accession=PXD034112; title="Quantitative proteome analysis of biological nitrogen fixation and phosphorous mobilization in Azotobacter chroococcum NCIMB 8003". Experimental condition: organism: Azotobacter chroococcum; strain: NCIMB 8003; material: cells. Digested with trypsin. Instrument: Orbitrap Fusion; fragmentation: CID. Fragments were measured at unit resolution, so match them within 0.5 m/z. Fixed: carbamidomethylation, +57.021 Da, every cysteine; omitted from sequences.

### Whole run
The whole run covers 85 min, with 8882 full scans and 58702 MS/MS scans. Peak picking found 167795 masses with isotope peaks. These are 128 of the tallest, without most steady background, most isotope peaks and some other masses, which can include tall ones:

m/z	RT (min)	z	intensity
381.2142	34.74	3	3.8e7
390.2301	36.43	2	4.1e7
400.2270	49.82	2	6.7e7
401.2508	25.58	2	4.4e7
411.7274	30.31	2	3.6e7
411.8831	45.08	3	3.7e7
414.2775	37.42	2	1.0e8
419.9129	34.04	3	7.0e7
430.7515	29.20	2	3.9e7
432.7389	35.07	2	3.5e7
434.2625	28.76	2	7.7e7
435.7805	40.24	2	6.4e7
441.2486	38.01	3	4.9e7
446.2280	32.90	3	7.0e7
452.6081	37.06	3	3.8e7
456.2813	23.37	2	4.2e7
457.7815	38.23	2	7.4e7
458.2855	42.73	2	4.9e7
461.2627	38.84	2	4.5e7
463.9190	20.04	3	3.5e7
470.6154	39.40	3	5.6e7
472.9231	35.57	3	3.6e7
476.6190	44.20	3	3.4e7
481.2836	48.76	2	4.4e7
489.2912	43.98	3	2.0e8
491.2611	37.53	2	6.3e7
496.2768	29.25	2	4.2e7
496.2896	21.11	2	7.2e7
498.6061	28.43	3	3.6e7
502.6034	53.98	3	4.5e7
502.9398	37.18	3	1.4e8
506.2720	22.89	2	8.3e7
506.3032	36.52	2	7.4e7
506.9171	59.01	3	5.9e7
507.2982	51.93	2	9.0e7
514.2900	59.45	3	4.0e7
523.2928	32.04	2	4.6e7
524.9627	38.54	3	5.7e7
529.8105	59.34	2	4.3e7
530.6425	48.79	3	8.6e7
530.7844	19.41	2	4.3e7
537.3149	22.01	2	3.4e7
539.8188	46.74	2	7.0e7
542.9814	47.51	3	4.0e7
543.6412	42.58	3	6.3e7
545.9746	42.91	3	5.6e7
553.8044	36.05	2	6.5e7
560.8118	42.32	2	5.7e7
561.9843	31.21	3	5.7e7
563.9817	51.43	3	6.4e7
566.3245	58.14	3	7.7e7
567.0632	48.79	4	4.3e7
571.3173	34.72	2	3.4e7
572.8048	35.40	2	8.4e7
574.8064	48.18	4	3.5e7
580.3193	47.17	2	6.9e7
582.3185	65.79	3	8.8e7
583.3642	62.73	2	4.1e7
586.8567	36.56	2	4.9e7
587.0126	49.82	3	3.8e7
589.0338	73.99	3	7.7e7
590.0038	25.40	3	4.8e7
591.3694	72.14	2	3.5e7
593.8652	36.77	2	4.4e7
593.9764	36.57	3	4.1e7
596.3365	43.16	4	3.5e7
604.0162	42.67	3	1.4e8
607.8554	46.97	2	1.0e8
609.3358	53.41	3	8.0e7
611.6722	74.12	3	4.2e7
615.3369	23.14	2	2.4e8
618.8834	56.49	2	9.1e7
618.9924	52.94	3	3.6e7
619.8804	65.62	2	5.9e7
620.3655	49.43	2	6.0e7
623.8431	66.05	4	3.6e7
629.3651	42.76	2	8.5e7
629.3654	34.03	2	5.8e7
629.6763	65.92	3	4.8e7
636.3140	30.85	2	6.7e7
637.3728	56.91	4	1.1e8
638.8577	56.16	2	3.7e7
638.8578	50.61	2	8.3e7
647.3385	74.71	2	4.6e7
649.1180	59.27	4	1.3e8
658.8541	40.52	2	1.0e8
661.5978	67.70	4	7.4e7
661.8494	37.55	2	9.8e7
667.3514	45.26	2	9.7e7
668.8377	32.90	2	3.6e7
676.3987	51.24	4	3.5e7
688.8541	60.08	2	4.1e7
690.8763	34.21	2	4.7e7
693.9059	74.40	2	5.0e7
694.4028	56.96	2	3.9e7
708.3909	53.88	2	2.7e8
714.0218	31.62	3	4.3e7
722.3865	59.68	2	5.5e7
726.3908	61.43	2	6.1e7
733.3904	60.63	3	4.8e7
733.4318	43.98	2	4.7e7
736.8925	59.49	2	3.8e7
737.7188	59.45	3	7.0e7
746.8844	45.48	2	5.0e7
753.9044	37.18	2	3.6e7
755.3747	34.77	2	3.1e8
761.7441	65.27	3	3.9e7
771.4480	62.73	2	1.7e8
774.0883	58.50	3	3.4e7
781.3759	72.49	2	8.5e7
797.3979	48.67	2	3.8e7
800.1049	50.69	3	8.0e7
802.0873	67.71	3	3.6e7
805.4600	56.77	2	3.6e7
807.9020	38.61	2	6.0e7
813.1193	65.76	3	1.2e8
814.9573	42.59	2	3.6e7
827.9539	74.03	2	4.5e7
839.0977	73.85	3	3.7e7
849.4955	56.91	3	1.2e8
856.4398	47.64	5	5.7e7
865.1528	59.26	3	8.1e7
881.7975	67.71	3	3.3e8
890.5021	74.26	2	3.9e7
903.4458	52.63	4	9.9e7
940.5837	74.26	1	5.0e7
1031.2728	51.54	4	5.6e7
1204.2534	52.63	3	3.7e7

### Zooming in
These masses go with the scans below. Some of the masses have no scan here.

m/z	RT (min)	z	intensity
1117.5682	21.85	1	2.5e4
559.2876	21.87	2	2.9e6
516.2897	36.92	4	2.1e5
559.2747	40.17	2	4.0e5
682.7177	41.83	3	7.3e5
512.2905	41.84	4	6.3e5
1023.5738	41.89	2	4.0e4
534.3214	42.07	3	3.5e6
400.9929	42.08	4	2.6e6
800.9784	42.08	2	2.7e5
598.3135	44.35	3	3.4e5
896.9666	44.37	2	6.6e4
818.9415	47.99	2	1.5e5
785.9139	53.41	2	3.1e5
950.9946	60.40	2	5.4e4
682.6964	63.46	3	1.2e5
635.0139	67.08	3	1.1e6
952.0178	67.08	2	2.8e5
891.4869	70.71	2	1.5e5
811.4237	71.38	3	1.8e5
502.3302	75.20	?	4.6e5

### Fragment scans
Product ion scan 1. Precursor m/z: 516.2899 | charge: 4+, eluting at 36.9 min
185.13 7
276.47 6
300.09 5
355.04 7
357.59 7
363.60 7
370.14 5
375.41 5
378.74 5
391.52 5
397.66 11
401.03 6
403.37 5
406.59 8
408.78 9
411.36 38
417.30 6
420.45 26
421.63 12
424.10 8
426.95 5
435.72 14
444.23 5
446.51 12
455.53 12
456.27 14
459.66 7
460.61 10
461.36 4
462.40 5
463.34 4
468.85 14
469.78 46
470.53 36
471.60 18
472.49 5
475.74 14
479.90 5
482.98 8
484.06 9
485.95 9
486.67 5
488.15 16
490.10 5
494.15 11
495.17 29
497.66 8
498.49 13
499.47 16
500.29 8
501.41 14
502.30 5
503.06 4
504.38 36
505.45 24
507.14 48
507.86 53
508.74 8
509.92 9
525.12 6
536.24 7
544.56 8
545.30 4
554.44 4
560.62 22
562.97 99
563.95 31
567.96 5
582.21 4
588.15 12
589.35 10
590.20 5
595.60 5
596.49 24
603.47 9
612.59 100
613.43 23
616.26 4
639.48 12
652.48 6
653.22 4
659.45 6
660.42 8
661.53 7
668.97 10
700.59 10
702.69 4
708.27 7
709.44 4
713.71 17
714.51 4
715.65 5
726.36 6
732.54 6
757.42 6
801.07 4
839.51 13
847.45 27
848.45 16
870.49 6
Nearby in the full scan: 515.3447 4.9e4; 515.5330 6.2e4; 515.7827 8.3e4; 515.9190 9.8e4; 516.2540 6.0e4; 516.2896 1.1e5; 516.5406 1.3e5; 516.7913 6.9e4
Best candidate: VRGGLGVSIVSTNKGVM[Oxidation]TDR (confidence 98%)
Peaks accounted for: 370.14 [b4] | 408.78 [y11^3] | 420.45 [b9^2] | 446.51 [y12^3] | 468.85 [y8^2] | 469.78 [b10^2] | 504.38 [b11-H2O^2] | 562.97 [y10^2] | 612.59 [y11^2] | 639.48 [b7] | 668.97 [y12^2] | 713.71 [b15^2] | 726.36 [b8] | 839.51 [b9] | 847.45 [y16^2]

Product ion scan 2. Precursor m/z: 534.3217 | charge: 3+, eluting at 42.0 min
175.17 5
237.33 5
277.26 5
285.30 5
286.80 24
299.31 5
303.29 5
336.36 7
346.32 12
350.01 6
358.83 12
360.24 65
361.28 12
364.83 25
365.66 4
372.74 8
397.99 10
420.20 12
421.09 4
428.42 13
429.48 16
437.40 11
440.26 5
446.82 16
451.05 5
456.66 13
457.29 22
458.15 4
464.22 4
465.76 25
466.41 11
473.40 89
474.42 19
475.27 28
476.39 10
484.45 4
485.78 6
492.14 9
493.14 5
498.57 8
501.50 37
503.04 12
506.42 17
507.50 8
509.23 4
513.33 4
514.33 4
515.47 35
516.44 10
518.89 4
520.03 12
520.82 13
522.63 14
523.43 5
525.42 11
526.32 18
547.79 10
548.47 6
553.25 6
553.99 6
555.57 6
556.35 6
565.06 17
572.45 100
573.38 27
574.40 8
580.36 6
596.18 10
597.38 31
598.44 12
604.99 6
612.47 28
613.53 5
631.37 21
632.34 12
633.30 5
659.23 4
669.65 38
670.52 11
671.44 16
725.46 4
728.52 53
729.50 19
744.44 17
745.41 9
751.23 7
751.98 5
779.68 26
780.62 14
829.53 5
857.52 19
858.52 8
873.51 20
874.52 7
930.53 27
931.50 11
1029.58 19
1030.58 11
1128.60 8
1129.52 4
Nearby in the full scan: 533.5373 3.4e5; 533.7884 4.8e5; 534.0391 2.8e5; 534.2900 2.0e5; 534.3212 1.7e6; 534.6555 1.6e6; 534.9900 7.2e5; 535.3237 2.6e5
Best candidate: QRLQAFEGVVIGKR (confidence 99%)
Peaks accounted for: 175.17 [y1] | 237.33 [y4^2] | 286.80 [y5^2 or y8^3] | 299.31 [b5^2] | 303.29 [y2] | 336.36 [y6^2] | 360.24 [y3] | 361.28 [y3 M+1] | 364.83 [y7^2] | 372.74 [b6^2] | 428.42 [b7-H2O^2] | 429.48 [y8^2] | 437.40 [b7^2] | 465.76 [b8^2] | 473.40 [y4] | 474.42 [y4 M+1] | 503.04 [y9^2] | 506.42 [b9-H2O^2] | 515.47 [b9^2] | 526.32 [b4] | 565.06 [b10^2] | 572.45 [y5] | 573.38 [y5 M+1] | 580.36 [b5-NH3] | 597.38 [b5] | 598.44 [b5 M+1] | 612.47 [b11-H2O^2] | 671.44 [y6] | 728.52 [y7] | 729.50 [y7 M+1] | 744.44 [b6] | 745.41 [b6 M+1] | 857.52 [y8] | 858.52 [y8 M+1] | 873.51 [b7] | 874.52 [b7 M+1] | 930.53 [b8] | 931.50 [b8 M+1] | 1029.58 [b9] | 1030.58 [b9 M+1] | 1128.60 [b10] | 1129.52 [b10 M+1]

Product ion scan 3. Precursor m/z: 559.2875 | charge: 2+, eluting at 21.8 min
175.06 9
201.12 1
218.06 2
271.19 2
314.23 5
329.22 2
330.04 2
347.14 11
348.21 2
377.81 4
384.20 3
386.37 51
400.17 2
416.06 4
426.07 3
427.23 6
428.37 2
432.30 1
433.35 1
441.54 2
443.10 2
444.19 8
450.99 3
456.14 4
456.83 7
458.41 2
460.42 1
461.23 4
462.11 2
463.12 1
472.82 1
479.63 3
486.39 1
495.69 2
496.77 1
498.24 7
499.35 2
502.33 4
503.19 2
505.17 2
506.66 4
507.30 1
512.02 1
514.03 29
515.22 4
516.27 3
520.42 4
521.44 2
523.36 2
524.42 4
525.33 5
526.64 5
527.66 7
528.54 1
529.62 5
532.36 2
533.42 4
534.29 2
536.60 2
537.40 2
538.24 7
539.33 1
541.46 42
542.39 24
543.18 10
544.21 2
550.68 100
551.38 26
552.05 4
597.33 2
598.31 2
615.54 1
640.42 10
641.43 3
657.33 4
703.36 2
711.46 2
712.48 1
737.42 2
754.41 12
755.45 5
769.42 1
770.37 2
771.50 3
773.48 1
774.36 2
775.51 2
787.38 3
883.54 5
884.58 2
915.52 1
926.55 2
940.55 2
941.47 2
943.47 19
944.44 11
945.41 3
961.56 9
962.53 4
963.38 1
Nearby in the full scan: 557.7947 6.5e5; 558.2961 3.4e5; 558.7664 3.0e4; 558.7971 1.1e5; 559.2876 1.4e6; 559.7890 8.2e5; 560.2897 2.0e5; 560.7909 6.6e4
Best candidate: CGENVNIRR (confidence 99%)
Peaks accounted for: 175.06 [y1] | 218.06 [b2] | 314.23 [y2-NH3] | 347.14 [b3] | 386.37 [y6^2] | 427.23 [y3-NH3] | 428.37 [y3-NH3 M+1] | 444.19 [y3] | 461.23 [b4] | 550.68 [p-H2O^2] | 640.42 [y5-NH3] | 641.43 [y5-NH3 M+1] | 754.41 [y6-NH3] | 755.45 [y6-NH3 M+1] | 770.37 [b7-NH3] | 771.50 [y6] | 787.38 [b7] | 883.54 [y7-NH3] | 884.58 [y7-NH3 M+1] | 940.55 [y8-NH3] | 943.47 [b8] | 944.44 [b8 M+1]

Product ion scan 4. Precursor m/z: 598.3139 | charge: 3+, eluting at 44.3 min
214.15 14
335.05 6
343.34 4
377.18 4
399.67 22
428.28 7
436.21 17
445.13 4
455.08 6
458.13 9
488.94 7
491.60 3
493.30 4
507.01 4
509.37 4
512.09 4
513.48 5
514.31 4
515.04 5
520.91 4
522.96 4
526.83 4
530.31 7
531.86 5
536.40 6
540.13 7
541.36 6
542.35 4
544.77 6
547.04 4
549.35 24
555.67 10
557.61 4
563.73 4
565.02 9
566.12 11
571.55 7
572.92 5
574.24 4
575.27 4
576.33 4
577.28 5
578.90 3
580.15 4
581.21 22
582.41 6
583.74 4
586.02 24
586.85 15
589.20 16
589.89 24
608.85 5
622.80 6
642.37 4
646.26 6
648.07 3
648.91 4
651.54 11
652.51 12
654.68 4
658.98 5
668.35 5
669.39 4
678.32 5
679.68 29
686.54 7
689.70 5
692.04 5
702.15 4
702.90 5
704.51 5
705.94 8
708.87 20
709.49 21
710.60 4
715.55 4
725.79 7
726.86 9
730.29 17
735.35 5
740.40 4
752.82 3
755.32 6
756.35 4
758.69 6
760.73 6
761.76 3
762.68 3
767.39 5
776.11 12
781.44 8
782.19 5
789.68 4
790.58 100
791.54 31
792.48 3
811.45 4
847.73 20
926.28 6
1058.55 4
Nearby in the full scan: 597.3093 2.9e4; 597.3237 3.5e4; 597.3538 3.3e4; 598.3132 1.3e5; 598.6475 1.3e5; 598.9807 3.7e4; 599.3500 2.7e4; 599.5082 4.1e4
Best candidate: VNYIRPVSEGELTCR (confidence 99%)
Peaks accounted for: 214.15 [b2] | 377.18 [b3] | 436.21 [y3] | 549.35 [y4] | 652.51 [y11^2] | 678.32 [y5] | 679.68 [b12^2] | 708.87 [y12^2] | 730.29 [b13^2] | 735.35 [y6] | 781.44 [y13-H2O^2] | 790.58 [y13^2] | 847.73 [y14^2] | 1058.55 [b9]

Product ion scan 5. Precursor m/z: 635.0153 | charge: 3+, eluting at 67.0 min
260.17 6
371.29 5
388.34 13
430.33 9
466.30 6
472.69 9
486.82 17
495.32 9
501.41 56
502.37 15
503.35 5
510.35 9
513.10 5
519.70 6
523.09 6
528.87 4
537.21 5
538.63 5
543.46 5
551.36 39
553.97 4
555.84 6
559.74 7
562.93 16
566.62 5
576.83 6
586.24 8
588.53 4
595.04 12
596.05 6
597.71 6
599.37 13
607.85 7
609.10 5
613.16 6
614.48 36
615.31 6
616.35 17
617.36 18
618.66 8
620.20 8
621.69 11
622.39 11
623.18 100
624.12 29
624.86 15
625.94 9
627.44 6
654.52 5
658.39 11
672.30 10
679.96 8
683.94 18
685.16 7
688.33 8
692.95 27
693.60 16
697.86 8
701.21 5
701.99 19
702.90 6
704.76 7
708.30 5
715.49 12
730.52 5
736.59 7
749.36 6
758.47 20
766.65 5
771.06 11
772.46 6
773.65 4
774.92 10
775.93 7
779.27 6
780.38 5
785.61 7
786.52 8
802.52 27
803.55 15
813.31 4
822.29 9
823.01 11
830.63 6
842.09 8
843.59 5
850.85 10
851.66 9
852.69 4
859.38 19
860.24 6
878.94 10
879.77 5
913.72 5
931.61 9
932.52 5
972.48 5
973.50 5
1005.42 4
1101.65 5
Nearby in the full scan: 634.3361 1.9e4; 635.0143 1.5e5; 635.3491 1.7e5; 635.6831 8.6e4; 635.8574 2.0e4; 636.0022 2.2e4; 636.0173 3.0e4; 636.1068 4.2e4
Best candidate: SDLEREEIESTLLQLK (confidence 99%)
Peaks accounted for: 260.17 [y2] | 371.29 [y3-NH3] | 388.34 [y3] | 430.33 [b7^2] | 466.30 [y8^2] | 486.82 [b8^2] | 501.41 [y4] | 502.37 [y4 M+1] | 551.36 [b9^2] | 595.04 [b10^2] | 614.48 [y5] | 615.31 [y5 M+1] | 692.95 [b12-H2O^2] | 701.99 [b12^2] | 715.49 [y6] | 758.47 [b13^2] | 802.52 [y7] | 803.55 [y7 M+1] | 822.29 [b14^2] | 859.38 [b7] | 860.24 [b7 M+1] | 878.94 [b15^2] | 931.61 [y8] | 932.52 [y8 M+1] | 972.48 [b8] | 1101.65 [b9]

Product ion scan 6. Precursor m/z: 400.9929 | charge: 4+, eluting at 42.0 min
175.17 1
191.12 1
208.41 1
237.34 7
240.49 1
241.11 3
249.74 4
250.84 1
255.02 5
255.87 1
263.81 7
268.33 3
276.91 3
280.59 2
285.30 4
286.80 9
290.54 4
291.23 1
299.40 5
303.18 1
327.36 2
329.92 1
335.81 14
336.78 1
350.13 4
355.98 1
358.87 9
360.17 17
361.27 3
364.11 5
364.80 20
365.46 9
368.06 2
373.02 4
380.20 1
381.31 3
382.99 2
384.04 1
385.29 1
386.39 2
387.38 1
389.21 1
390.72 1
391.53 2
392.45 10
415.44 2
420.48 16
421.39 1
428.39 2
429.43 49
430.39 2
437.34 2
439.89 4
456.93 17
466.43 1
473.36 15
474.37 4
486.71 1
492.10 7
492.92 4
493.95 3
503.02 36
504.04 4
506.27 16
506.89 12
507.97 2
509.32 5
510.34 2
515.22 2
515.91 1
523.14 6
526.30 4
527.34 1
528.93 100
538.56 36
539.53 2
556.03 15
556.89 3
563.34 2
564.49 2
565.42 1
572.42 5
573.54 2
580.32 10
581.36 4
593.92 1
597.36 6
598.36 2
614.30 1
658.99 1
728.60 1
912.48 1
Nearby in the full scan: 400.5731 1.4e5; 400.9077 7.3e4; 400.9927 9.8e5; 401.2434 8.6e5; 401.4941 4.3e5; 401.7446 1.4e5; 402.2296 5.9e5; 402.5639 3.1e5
The same neutral mass as scan 2, in a different charge state and at about the same time. Recurring here: scan 2's b4, b5, y3, y4, y5, y7^2, y8^2 and y9^2.
Best candidate: QRLQAFEGVVIGKR (confidence 99%)
Peaks accounted for: 286.80 [y8^3 or y5^2] | 335.81 [y9^3] | 360.17 [y3] | 361.27 [y3 M+1] | 364.80 [y7^2] | 381.31 [b3-NH3] | 420.48 [y8-H2O^2] | 429.43 [y8^2] | 456.93 [b8-H2O^2] | 473.36 [y4] | 474.37 [y4 M+1] | 503.02 [y9^2] | 506.27 [b9-H2O^2] | 509.32 [b4-NH3] | 510.34 [b4-NH3 M+1] | 526.30 [b4] | 527.34 [b4 M+1] | 538.56 [y10^2] | 556.03 [b10-H2O^2] | 572.42 [y5] | 573.54 [y5 M+1] | 580.32 [b5-NH3] | 581.36 [b5-NH3 M+1] | 597.36 [b5] | 598.36 [b5 M+1]

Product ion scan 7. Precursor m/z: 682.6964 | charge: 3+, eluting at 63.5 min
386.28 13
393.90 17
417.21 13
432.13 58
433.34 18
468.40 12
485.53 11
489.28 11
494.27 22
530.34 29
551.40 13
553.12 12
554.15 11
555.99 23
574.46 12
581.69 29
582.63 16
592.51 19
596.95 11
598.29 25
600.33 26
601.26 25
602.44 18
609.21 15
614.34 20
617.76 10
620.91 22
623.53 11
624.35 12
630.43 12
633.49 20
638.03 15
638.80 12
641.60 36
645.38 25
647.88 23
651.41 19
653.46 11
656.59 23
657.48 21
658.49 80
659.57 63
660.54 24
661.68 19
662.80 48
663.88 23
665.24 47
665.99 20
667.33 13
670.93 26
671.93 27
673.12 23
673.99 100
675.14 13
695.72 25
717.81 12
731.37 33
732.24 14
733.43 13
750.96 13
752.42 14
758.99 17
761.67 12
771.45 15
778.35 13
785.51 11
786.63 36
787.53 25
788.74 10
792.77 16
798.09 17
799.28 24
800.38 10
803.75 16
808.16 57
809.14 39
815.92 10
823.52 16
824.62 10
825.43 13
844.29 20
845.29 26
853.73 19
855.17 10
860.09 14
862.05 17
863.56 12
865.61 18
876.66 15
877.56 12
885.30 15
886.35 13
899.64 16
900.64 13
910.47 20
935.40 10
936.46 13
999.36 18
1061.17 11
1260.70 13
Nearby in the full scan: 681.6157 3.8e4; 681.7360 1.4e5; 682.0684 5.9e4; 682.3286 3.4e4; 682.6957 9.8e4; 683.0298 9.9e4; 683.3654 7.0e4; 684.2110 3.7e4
Best candidate: RCDPAMLTDSLKQIIER (confidence 99%)
Peaks accounted for: 417.21 [y3] | 432.13 [b3] | 530.34 [y4] | 551.40 [y9^2] | 574.46 [b10^2] | 600.33 [b5] | 658.49 [y5] | 731.37 [b6] | 732.24 [b6 M+1] | 758.99 [b13^2] | 786.63 [y6] | 808.16 [y14^2] | 865.61 [y15^2] | 899.64 [y7] | 1260.70 [b11]

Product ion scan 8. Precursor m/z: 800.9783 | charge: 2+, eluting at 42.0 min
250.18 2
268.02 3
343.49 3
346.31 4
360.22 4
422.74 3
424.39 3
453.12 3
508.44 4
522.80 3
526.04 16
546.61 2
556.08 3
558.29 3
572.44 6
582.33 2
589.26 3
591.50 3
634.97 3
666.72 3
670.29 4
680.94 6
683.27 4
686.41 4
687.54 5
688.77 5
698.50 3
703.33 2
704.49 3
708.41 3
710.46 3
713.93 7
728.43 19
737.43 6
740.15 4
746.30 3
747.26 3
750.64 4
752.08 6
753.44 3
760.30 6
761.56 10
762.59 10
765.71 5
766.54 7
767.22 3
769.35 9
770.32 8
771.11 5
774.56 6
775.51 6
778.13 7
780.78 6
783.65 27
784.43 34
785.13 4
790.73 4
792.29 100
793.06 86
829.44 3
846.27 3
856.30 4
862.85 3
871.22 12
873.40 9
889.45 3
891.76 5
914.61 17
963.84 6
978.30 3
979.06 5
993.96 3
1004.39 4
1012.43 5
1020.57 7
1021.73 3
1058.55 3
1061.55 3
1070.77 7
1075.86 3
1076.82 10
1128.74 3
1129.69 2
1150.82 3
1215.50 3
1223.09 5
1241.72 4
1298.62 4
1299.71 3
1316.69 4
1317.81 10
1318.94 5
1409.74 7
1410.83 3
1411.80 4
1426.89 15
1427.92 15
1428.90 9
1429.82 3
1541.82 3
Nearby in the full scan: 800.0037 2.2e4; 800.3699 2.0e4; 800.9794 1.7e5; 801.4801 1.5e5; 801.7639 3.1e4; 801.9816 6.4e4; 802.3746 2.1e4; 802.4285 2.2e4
The same neutral mass as scan 6, in a different charge state and at about the same time. Shared peaks include that scan's b4, y3 and y5.
Best candidate: QRLQAFEGVVIGKR (confidence 99%)
Peaks accounted for: 268.02 [b2-NH3] | 360.22 [y3] | 526.04 [b4] | 572.44 [y5] | 728.43 [y7] | 792.29 [p-H2O^2] | 856.30 [b7-NH3] | 873.40 [b7] | 1012.43 [b9-NH3] | 1058.55 [y10-NH3] | 1128.74 [b10] | 1241.72 [b11] | 1316.69 [y12] | 1409.74 [b13-NH3] | 1410.83 [b13-NH3 M+1] | 1426.89 [b13] | 1427.92 [b13 M+1]

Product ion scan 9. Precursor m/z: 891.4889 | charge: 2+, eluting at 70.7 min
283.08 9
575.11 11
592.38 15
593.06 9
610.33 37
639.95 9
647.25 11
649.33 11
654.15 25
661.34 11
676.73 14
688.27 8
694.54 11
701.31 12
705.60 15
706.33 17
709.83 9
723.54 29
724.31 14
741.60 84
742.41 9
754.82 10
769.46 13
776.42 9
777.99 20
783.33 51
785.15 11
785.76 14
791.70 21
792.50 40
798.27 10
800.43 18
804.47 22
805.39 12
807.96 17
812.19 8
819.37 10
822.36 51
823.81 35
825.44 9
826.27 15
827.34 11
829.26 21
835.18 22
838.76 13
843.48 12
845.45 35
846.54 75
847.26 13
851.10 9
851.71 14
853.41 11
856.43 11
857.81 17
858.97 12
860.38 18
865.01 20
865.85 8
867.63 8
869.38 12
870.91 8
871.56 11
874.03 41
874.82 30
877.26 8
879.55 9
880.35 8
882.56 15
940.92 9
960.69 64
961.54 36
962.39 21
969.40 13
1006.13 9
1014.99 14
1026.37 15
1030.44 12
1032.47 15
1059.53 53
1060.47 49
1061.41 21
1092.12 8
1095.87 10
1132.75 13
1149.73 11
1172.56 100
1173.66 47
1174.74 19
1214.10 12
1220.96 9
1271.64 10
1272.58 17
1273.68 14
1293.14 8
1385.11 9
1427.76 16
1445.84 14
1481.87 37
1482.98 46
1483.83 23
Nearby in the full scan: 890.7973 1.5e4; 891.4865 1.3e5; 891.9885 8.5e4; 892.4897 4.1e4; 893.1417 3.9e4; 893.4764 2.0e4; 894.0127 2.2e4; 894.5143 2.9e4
Best candidate: AQTPLVLVDGSSYLYR (confidence 99%)
Peaks accounted for: 283.08 [b3-H2O] | 592.38 [b6-H2O] | 610.33 [b6] | 701.31 [y5] | 705.60 [b7-H2O] | 706.33 [b7-NH3] | 723.54 [b7] | 741.60 [y13^2] | 804.47 [b8-H2O] | 805.39 [b8-H2O M+1] | 822.36 [b8] | 845.45 [y7] | 882.56 [p-H2O^2] | 960.69 [y8] | 961.54 [y8 M+1] | 1059.53 [y9] | 1172.56 [y10] | 1173.66 [y10 M+1] | 1271.64 [y11] | 1427.76 [b14-NH3] | 1481.87 [y13]

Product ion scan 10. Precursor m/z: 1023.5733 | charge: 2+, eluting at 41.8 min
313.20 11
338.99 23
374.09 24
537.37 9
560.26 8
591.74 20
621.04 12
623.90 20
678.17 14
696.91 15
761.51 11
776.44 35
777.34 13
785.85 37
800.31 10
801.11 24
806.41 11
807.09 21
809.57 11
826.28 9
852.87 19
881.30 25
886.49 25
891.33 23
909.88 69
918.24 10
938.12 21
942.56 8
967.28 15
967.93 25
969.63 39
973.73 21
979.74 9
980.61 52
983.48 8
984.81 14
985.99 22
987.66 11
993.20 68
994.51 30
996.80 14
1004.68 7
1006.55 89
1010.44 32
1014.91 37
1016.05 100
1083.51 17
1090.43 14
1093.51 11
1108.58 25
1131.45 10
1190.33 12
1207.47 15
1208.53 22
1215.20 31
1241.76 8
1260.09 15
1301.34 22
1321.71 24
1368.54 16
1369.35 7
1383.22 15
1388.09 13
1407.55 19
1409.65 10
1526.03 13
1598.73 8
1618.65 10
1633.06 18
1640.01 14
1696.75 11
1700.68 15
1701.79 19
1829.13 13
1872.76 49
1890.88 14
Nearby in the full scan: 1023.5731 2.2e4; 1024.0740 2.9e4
Best candidate: VRGGLGVSIVSTNKGVMTDR (confidence 90%)
Peaks accounted for: 313.20 [b3] | 374.09 [y3-NH3] | 678.17 [y6] | 806.41 [y7] | 1004.68 [y9-NH3] | 1014.91 [p-H2O^2] | 1108.58 [y10] | 1207.47 [y11] | 1407.55 [y13]

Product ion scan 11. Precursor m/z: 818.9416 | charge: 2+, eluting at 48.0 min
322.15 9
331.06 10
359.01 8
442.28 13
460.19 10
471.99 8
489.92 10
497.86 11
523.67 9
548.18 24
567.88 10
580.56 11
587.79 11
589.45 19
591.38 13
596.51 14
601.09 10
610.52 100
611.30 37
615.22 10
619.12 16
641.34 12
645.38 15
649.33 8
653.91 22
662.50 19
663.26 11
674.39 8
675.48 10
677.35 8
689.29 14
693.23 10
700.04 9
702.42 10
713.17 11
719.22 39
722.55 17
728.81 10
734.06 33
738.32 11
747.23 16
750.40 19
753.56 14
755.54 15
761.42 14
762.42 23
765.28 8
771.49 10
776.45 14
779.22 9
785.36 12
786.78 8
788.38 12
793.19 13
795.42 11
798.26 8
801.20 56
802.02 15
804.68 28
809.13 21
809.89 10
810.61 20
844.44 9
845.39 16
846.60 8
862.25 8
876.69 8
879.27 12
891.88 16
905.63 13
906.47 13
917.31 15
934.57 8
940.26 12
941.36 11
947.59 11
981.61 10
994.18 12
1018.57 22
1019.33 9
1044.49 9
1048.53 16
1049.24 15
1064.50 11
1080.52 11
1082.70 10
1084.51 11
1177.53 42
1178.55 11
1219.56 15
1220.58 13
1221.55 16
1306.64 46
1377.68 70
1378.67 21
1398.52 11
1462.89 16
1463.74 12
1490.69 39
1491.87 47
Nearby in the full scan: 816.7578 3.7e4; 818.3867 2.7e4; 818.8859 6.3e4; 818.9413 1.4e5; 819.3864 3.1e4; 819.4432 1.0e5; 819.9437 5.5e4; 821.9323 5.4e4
Best candidate: SLINEYRATEEAIK (confidence 99%)
Peaks accounted for: 331.06 [y3] | 442.28 [y4-H2O] | 460.19 [y4] | 589.45 [y5] | 662.50 [y11^2] | 702.42 [b6-H2O] | 719.22 [y12^2] | 761.42 [y7] | 876.69 [b7] | 947.59 [b8] | 1048.53 [b9] | 1080.52 [y9] | 1177.53 [b10] | 1178.55 [b10 M+1] | 1306.64 [b11] | 1377.68 [b12] | 1378.67 [b12 M+1] | 1490.69 [b13]

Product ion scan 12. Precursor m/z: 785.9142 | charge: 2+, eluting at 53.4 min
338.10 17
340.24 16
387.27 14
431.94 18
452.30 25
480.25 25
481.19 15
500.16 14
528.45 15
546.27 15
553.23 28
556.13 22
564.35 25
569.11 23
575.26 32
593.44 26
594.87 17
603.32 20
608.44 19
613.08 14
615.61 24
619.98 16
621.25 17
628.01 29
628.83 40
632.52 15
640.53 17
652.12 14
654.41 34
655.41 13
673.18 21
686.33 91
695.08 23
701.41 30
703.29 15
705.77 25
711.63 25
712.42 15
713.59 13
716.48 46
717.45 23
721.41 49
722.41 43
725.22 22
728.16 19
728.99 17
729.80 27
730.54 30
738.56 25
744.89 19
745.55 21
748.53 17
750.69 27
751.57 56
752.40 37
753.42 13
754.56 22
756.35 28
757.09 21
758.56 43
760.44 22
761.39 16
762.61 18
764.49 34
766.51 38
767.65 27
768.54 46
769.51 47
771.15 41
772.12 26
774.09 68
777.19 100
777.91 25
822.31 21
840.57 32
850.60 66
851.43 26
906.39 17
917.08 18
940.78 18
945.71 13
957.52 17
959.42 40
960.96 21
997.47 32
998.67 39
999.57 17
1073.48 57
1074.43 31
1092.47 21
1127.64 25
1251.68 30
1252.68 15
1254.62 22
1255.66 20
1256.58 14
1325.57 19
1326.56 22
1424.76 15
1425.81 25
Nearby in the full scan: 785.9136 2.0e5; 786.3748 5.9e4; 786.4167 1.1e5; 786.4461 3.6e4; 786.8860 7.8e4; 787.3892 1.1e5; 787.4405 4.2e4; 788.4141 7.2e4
Best candidate: LSDEEFEKIYAVK (confidence 99%)
Peaks accounted for: 480.25 [y4] | 593.44 [y5] | 628.83 [y10^2] | 686.33 [y11^2] | 703.29 [b6-H2O] | 721.41 [y6 or b6] | 777.19 [p-H2O^2] | 850.60 [y7] | 851.43 [y7 M+1] | 997.47 [y8] | 1254.62 [b10] | 1325.57 [b11] | 1424.76 [b12]

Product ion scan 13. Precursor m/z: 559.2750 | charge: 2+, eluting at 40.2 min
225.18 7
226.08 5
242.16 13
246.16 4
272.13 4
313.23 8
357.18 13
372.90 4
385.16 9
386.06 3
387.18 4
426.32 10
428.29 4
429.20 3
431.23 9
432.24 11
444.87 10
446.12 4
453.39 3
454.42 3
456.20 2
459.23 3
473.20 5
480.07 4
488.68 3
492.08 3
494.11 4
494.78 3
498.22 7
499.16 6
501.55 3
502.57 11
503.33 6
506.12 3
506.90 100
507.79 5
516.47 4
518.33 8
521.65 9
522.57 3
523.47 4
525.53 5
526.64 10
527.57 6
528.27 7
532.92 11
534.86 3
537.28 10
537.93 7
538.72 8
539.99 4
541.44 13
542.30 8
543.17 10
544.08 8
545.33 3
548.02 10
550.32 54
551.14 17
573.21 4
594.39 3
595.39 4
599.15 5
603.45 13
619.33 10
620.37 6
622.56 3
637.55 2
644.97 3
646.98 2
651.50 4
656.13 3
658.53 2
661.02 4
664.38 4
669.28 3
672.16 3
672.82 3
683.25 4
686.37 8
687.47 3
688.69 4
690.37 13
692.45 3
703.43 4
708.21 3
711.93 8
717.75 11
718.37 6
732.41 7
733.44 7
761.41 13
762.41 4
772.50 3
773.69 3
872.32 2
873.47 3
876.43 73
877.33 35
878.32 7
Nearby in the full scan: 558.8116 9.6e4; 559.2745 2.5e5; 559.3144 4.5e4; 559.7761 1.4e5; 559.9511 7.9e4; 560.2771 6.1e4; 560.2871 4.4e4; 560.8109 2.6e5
Best candidate: LQDAEEWAR (confidence 99%)
Peaks accounted for: 225.18 [b2-NH3] | 242.16 [b2] | 246.16 [y2] | 357.18 [b3] | 428.29 [b4] | 432.24 [y3] | 550.32 [p-H2O^2] | 669.28 [b6-NH3] | 686.37 [b6] | 687.47 [b6 M+1] | 690.37 [y5] | 761.41 [y6] | 762.41 [y6 M+1] | 872.32 [b7] | 876.43 [y7] | 877.33 [y7 M+1]

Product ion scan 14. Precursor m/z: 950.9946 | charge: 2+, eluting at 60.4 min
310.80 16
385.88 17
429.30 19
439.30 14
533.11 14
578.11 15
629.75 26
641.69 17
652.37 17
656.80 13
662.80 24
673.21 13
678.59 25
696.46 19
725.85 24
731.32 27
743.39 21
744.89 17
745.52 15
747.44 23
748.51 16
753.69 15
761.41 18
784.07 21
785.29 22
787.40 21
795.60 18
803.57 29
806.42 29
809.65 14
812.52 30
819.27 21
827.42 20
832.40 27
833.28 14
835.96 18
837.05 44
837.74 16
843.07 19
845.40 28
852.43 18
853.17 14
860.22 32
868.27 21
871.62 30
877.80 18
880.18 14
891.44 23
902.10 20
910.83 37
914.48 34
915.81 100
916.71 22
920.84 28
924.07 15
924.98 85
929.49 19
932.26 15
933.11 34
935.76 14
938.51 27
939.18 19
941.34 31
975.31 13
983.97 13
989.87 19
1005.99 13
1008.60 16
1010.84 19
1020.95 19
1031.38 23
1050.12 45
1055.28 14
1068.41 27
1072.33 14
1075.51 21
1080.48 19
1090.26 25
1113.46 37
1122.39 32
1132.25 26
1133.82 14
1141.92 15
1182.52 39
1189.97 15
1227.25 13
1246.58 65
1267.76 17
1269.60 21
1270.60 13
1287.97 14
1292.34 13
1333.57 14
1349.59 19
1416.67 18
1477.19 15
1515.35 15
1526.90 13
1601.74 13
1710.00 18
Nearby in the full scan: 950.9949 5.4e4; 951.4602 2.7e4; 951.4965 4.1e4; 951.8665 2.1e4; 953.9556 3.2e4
Best candidate: VLANSFFNDFNTEKVR (confidence 55%)
Peaks accounted for: 761.41 [b7-H2O] | 809.65 [y13^2] | 1008.60 [y8 or b9] | 1122.39 [y9] | 1269.60 [y10 or b11] | 1416.67 [y11]

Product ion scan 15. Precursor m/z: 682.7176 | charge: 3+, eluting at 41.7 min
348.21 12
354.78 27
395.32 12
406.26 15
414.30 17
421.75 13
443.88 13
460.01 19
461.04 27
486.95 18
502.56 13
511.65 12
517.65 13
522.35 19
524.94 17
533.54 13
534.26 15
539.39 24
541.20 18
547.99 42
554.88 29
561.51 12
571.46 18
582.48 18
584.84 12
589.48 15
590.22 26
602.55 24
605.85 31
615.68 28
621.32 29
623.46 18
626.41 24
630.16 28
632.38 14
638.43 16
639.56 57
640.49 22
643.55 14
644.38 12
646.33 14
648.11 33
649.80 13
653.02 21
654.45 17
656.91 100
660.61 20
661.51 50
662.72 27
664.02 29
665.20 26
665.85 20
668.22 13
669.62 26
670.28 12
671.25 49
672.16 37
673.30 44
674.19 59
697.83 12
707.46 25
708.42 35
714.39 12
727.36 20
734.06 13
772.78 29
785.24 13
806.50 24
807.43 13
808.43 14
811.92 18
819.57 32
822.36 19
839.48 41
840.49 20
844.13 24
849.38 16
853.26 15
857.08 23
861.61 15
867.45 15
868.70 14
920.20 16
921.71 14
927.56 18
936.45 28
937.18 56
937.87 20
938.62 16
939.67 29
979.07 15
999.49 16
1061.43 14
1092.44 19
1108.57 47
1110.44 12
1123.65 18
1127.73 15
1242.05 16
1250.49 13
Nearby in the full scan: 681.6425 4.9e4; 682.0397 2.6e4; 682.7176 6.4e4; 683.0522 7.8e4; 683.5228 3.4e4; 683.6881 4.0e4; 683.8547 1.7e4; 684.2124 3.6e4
Best candidate: VRGGLGVSIVSTNKGVMTDR (confidence 98%)
Peaks accounted for: 554.88 [y10^2 or b12-H2O^2] | 621.32 [y5] | 639.56 [b7] | 640.49 [b7 M+1] | 708.42 [b8-H2O] | 806.50 [y7] | 807.43 [y7 M+1] | 819.57 [b17-H2O^2] | 839.48 [b9] | 840.49 [b9 M+1] | 867.45 [y17^2] | 936.45 [b19^2] | 938.62 [b10] | 1108.57 [y10]

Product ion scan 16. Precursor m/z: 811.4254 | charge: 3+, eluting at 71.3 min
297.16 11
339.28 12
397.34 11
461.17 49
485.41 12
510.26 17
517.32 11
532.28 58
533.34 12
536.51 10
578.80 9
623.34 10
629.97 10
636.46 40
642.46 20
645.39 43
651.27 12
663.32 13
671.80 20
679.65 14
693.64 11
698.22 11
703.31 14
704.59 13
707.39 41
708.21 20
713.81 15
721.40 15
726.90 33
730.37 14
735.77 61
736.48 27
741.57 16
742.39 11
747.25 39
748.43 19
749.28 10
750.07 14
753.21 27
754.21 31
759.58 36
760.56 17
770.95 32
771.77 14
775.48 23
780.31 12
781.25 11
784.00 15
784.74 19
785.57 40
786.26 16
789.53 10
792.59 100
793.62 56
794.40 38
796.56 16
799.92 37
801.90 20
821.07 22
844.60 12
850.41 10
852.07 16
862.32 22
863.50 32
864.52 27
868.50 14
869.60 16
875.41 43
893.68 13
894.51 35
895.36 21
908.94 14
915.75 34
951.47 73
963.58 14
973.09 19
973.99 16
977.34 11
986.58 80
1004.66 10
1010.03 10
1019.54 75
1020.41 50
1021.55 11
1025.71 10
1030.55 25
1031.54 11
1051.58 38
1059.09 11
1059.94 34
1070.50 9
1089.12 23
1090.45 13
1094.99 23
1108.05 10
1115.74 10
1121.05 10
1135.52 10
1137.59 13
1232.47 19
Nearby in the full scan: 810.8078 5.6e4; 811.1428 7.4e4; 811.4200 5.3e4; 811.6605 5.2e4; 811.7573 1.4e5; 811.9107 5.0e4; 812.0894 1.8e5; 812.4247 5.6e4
Best candidate: MQAEAQAKAEAAAAAGVAFLAENAK (confidence 99%)
Peaks accounted for: 461.17 [y4] | 532.28 [y5] | 533.34 [y5 M+1] | 636.46 [b13^2] | 645.39 [y6] | 671.80 [b14^2] | 707.39 [b15^2] | 726.90 [b16-H2O^2] | 730.37 [b7] | 735.77 [b16^2] | 785.57 [b17^2] | 792.59 [y7] | 793.62 [y7 M+1] | 821.07 [b18^2] | 852.07 [y18^2] | 863.50 [y8] | 894.51 [b19^2] | 951.47 [y20^2 or b20^2] | 986.58 [b21^2] | 1019.54 [y10] | 1020.41 [y10 M+1] | 1030.55 [a10] | 1108.05 [b23^2]

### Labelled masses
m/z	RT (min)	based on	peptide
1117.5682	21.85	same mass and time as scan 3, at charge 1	CGENVNIRR
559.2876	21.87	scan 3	CGENVNIRR
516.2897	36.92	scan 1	VRGGLGVSIVSTNKGVM[Oxidation]TDR
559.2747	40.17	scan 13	LQDAEEWAR
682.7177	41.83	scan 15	VRGGLGVSIVSTNKGVMTDR
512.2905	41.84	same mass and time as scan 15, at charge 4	VRGGLGVSIVSTNKGVMTDR
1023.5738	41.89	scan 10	VRGGLGVSIVSTNKGVMTDR
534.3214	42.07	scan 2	QRLQAFEGVVIGKR
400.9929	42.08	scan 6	QRLQAFEGVVIGKR
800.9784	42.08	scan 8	QRLQAFEGVVIGKR
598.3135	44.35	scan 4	VNYIRPVSEGELTCR
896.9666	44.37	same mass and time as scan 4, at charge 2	VNYIRPVSEGELTCR
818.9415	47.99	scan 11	SLINEYRATEEAIK
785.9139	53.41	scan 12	LSDEEFEKIYAVK
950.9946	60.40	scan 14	VLANSFFNDFNTEKVR (uncertain)
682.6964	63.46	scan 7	RCDPAMLTDSLKQIIER
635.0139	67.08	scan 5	SDLEREEIESTLLQLK
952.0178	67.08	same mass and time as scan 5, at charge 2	SDLEREEIESTLLQLK
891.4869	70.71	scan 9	AQTPLVLVDGSSYLYR
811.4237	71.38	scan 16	MQAEAQAKAEAAAAAGVAFLAENAK
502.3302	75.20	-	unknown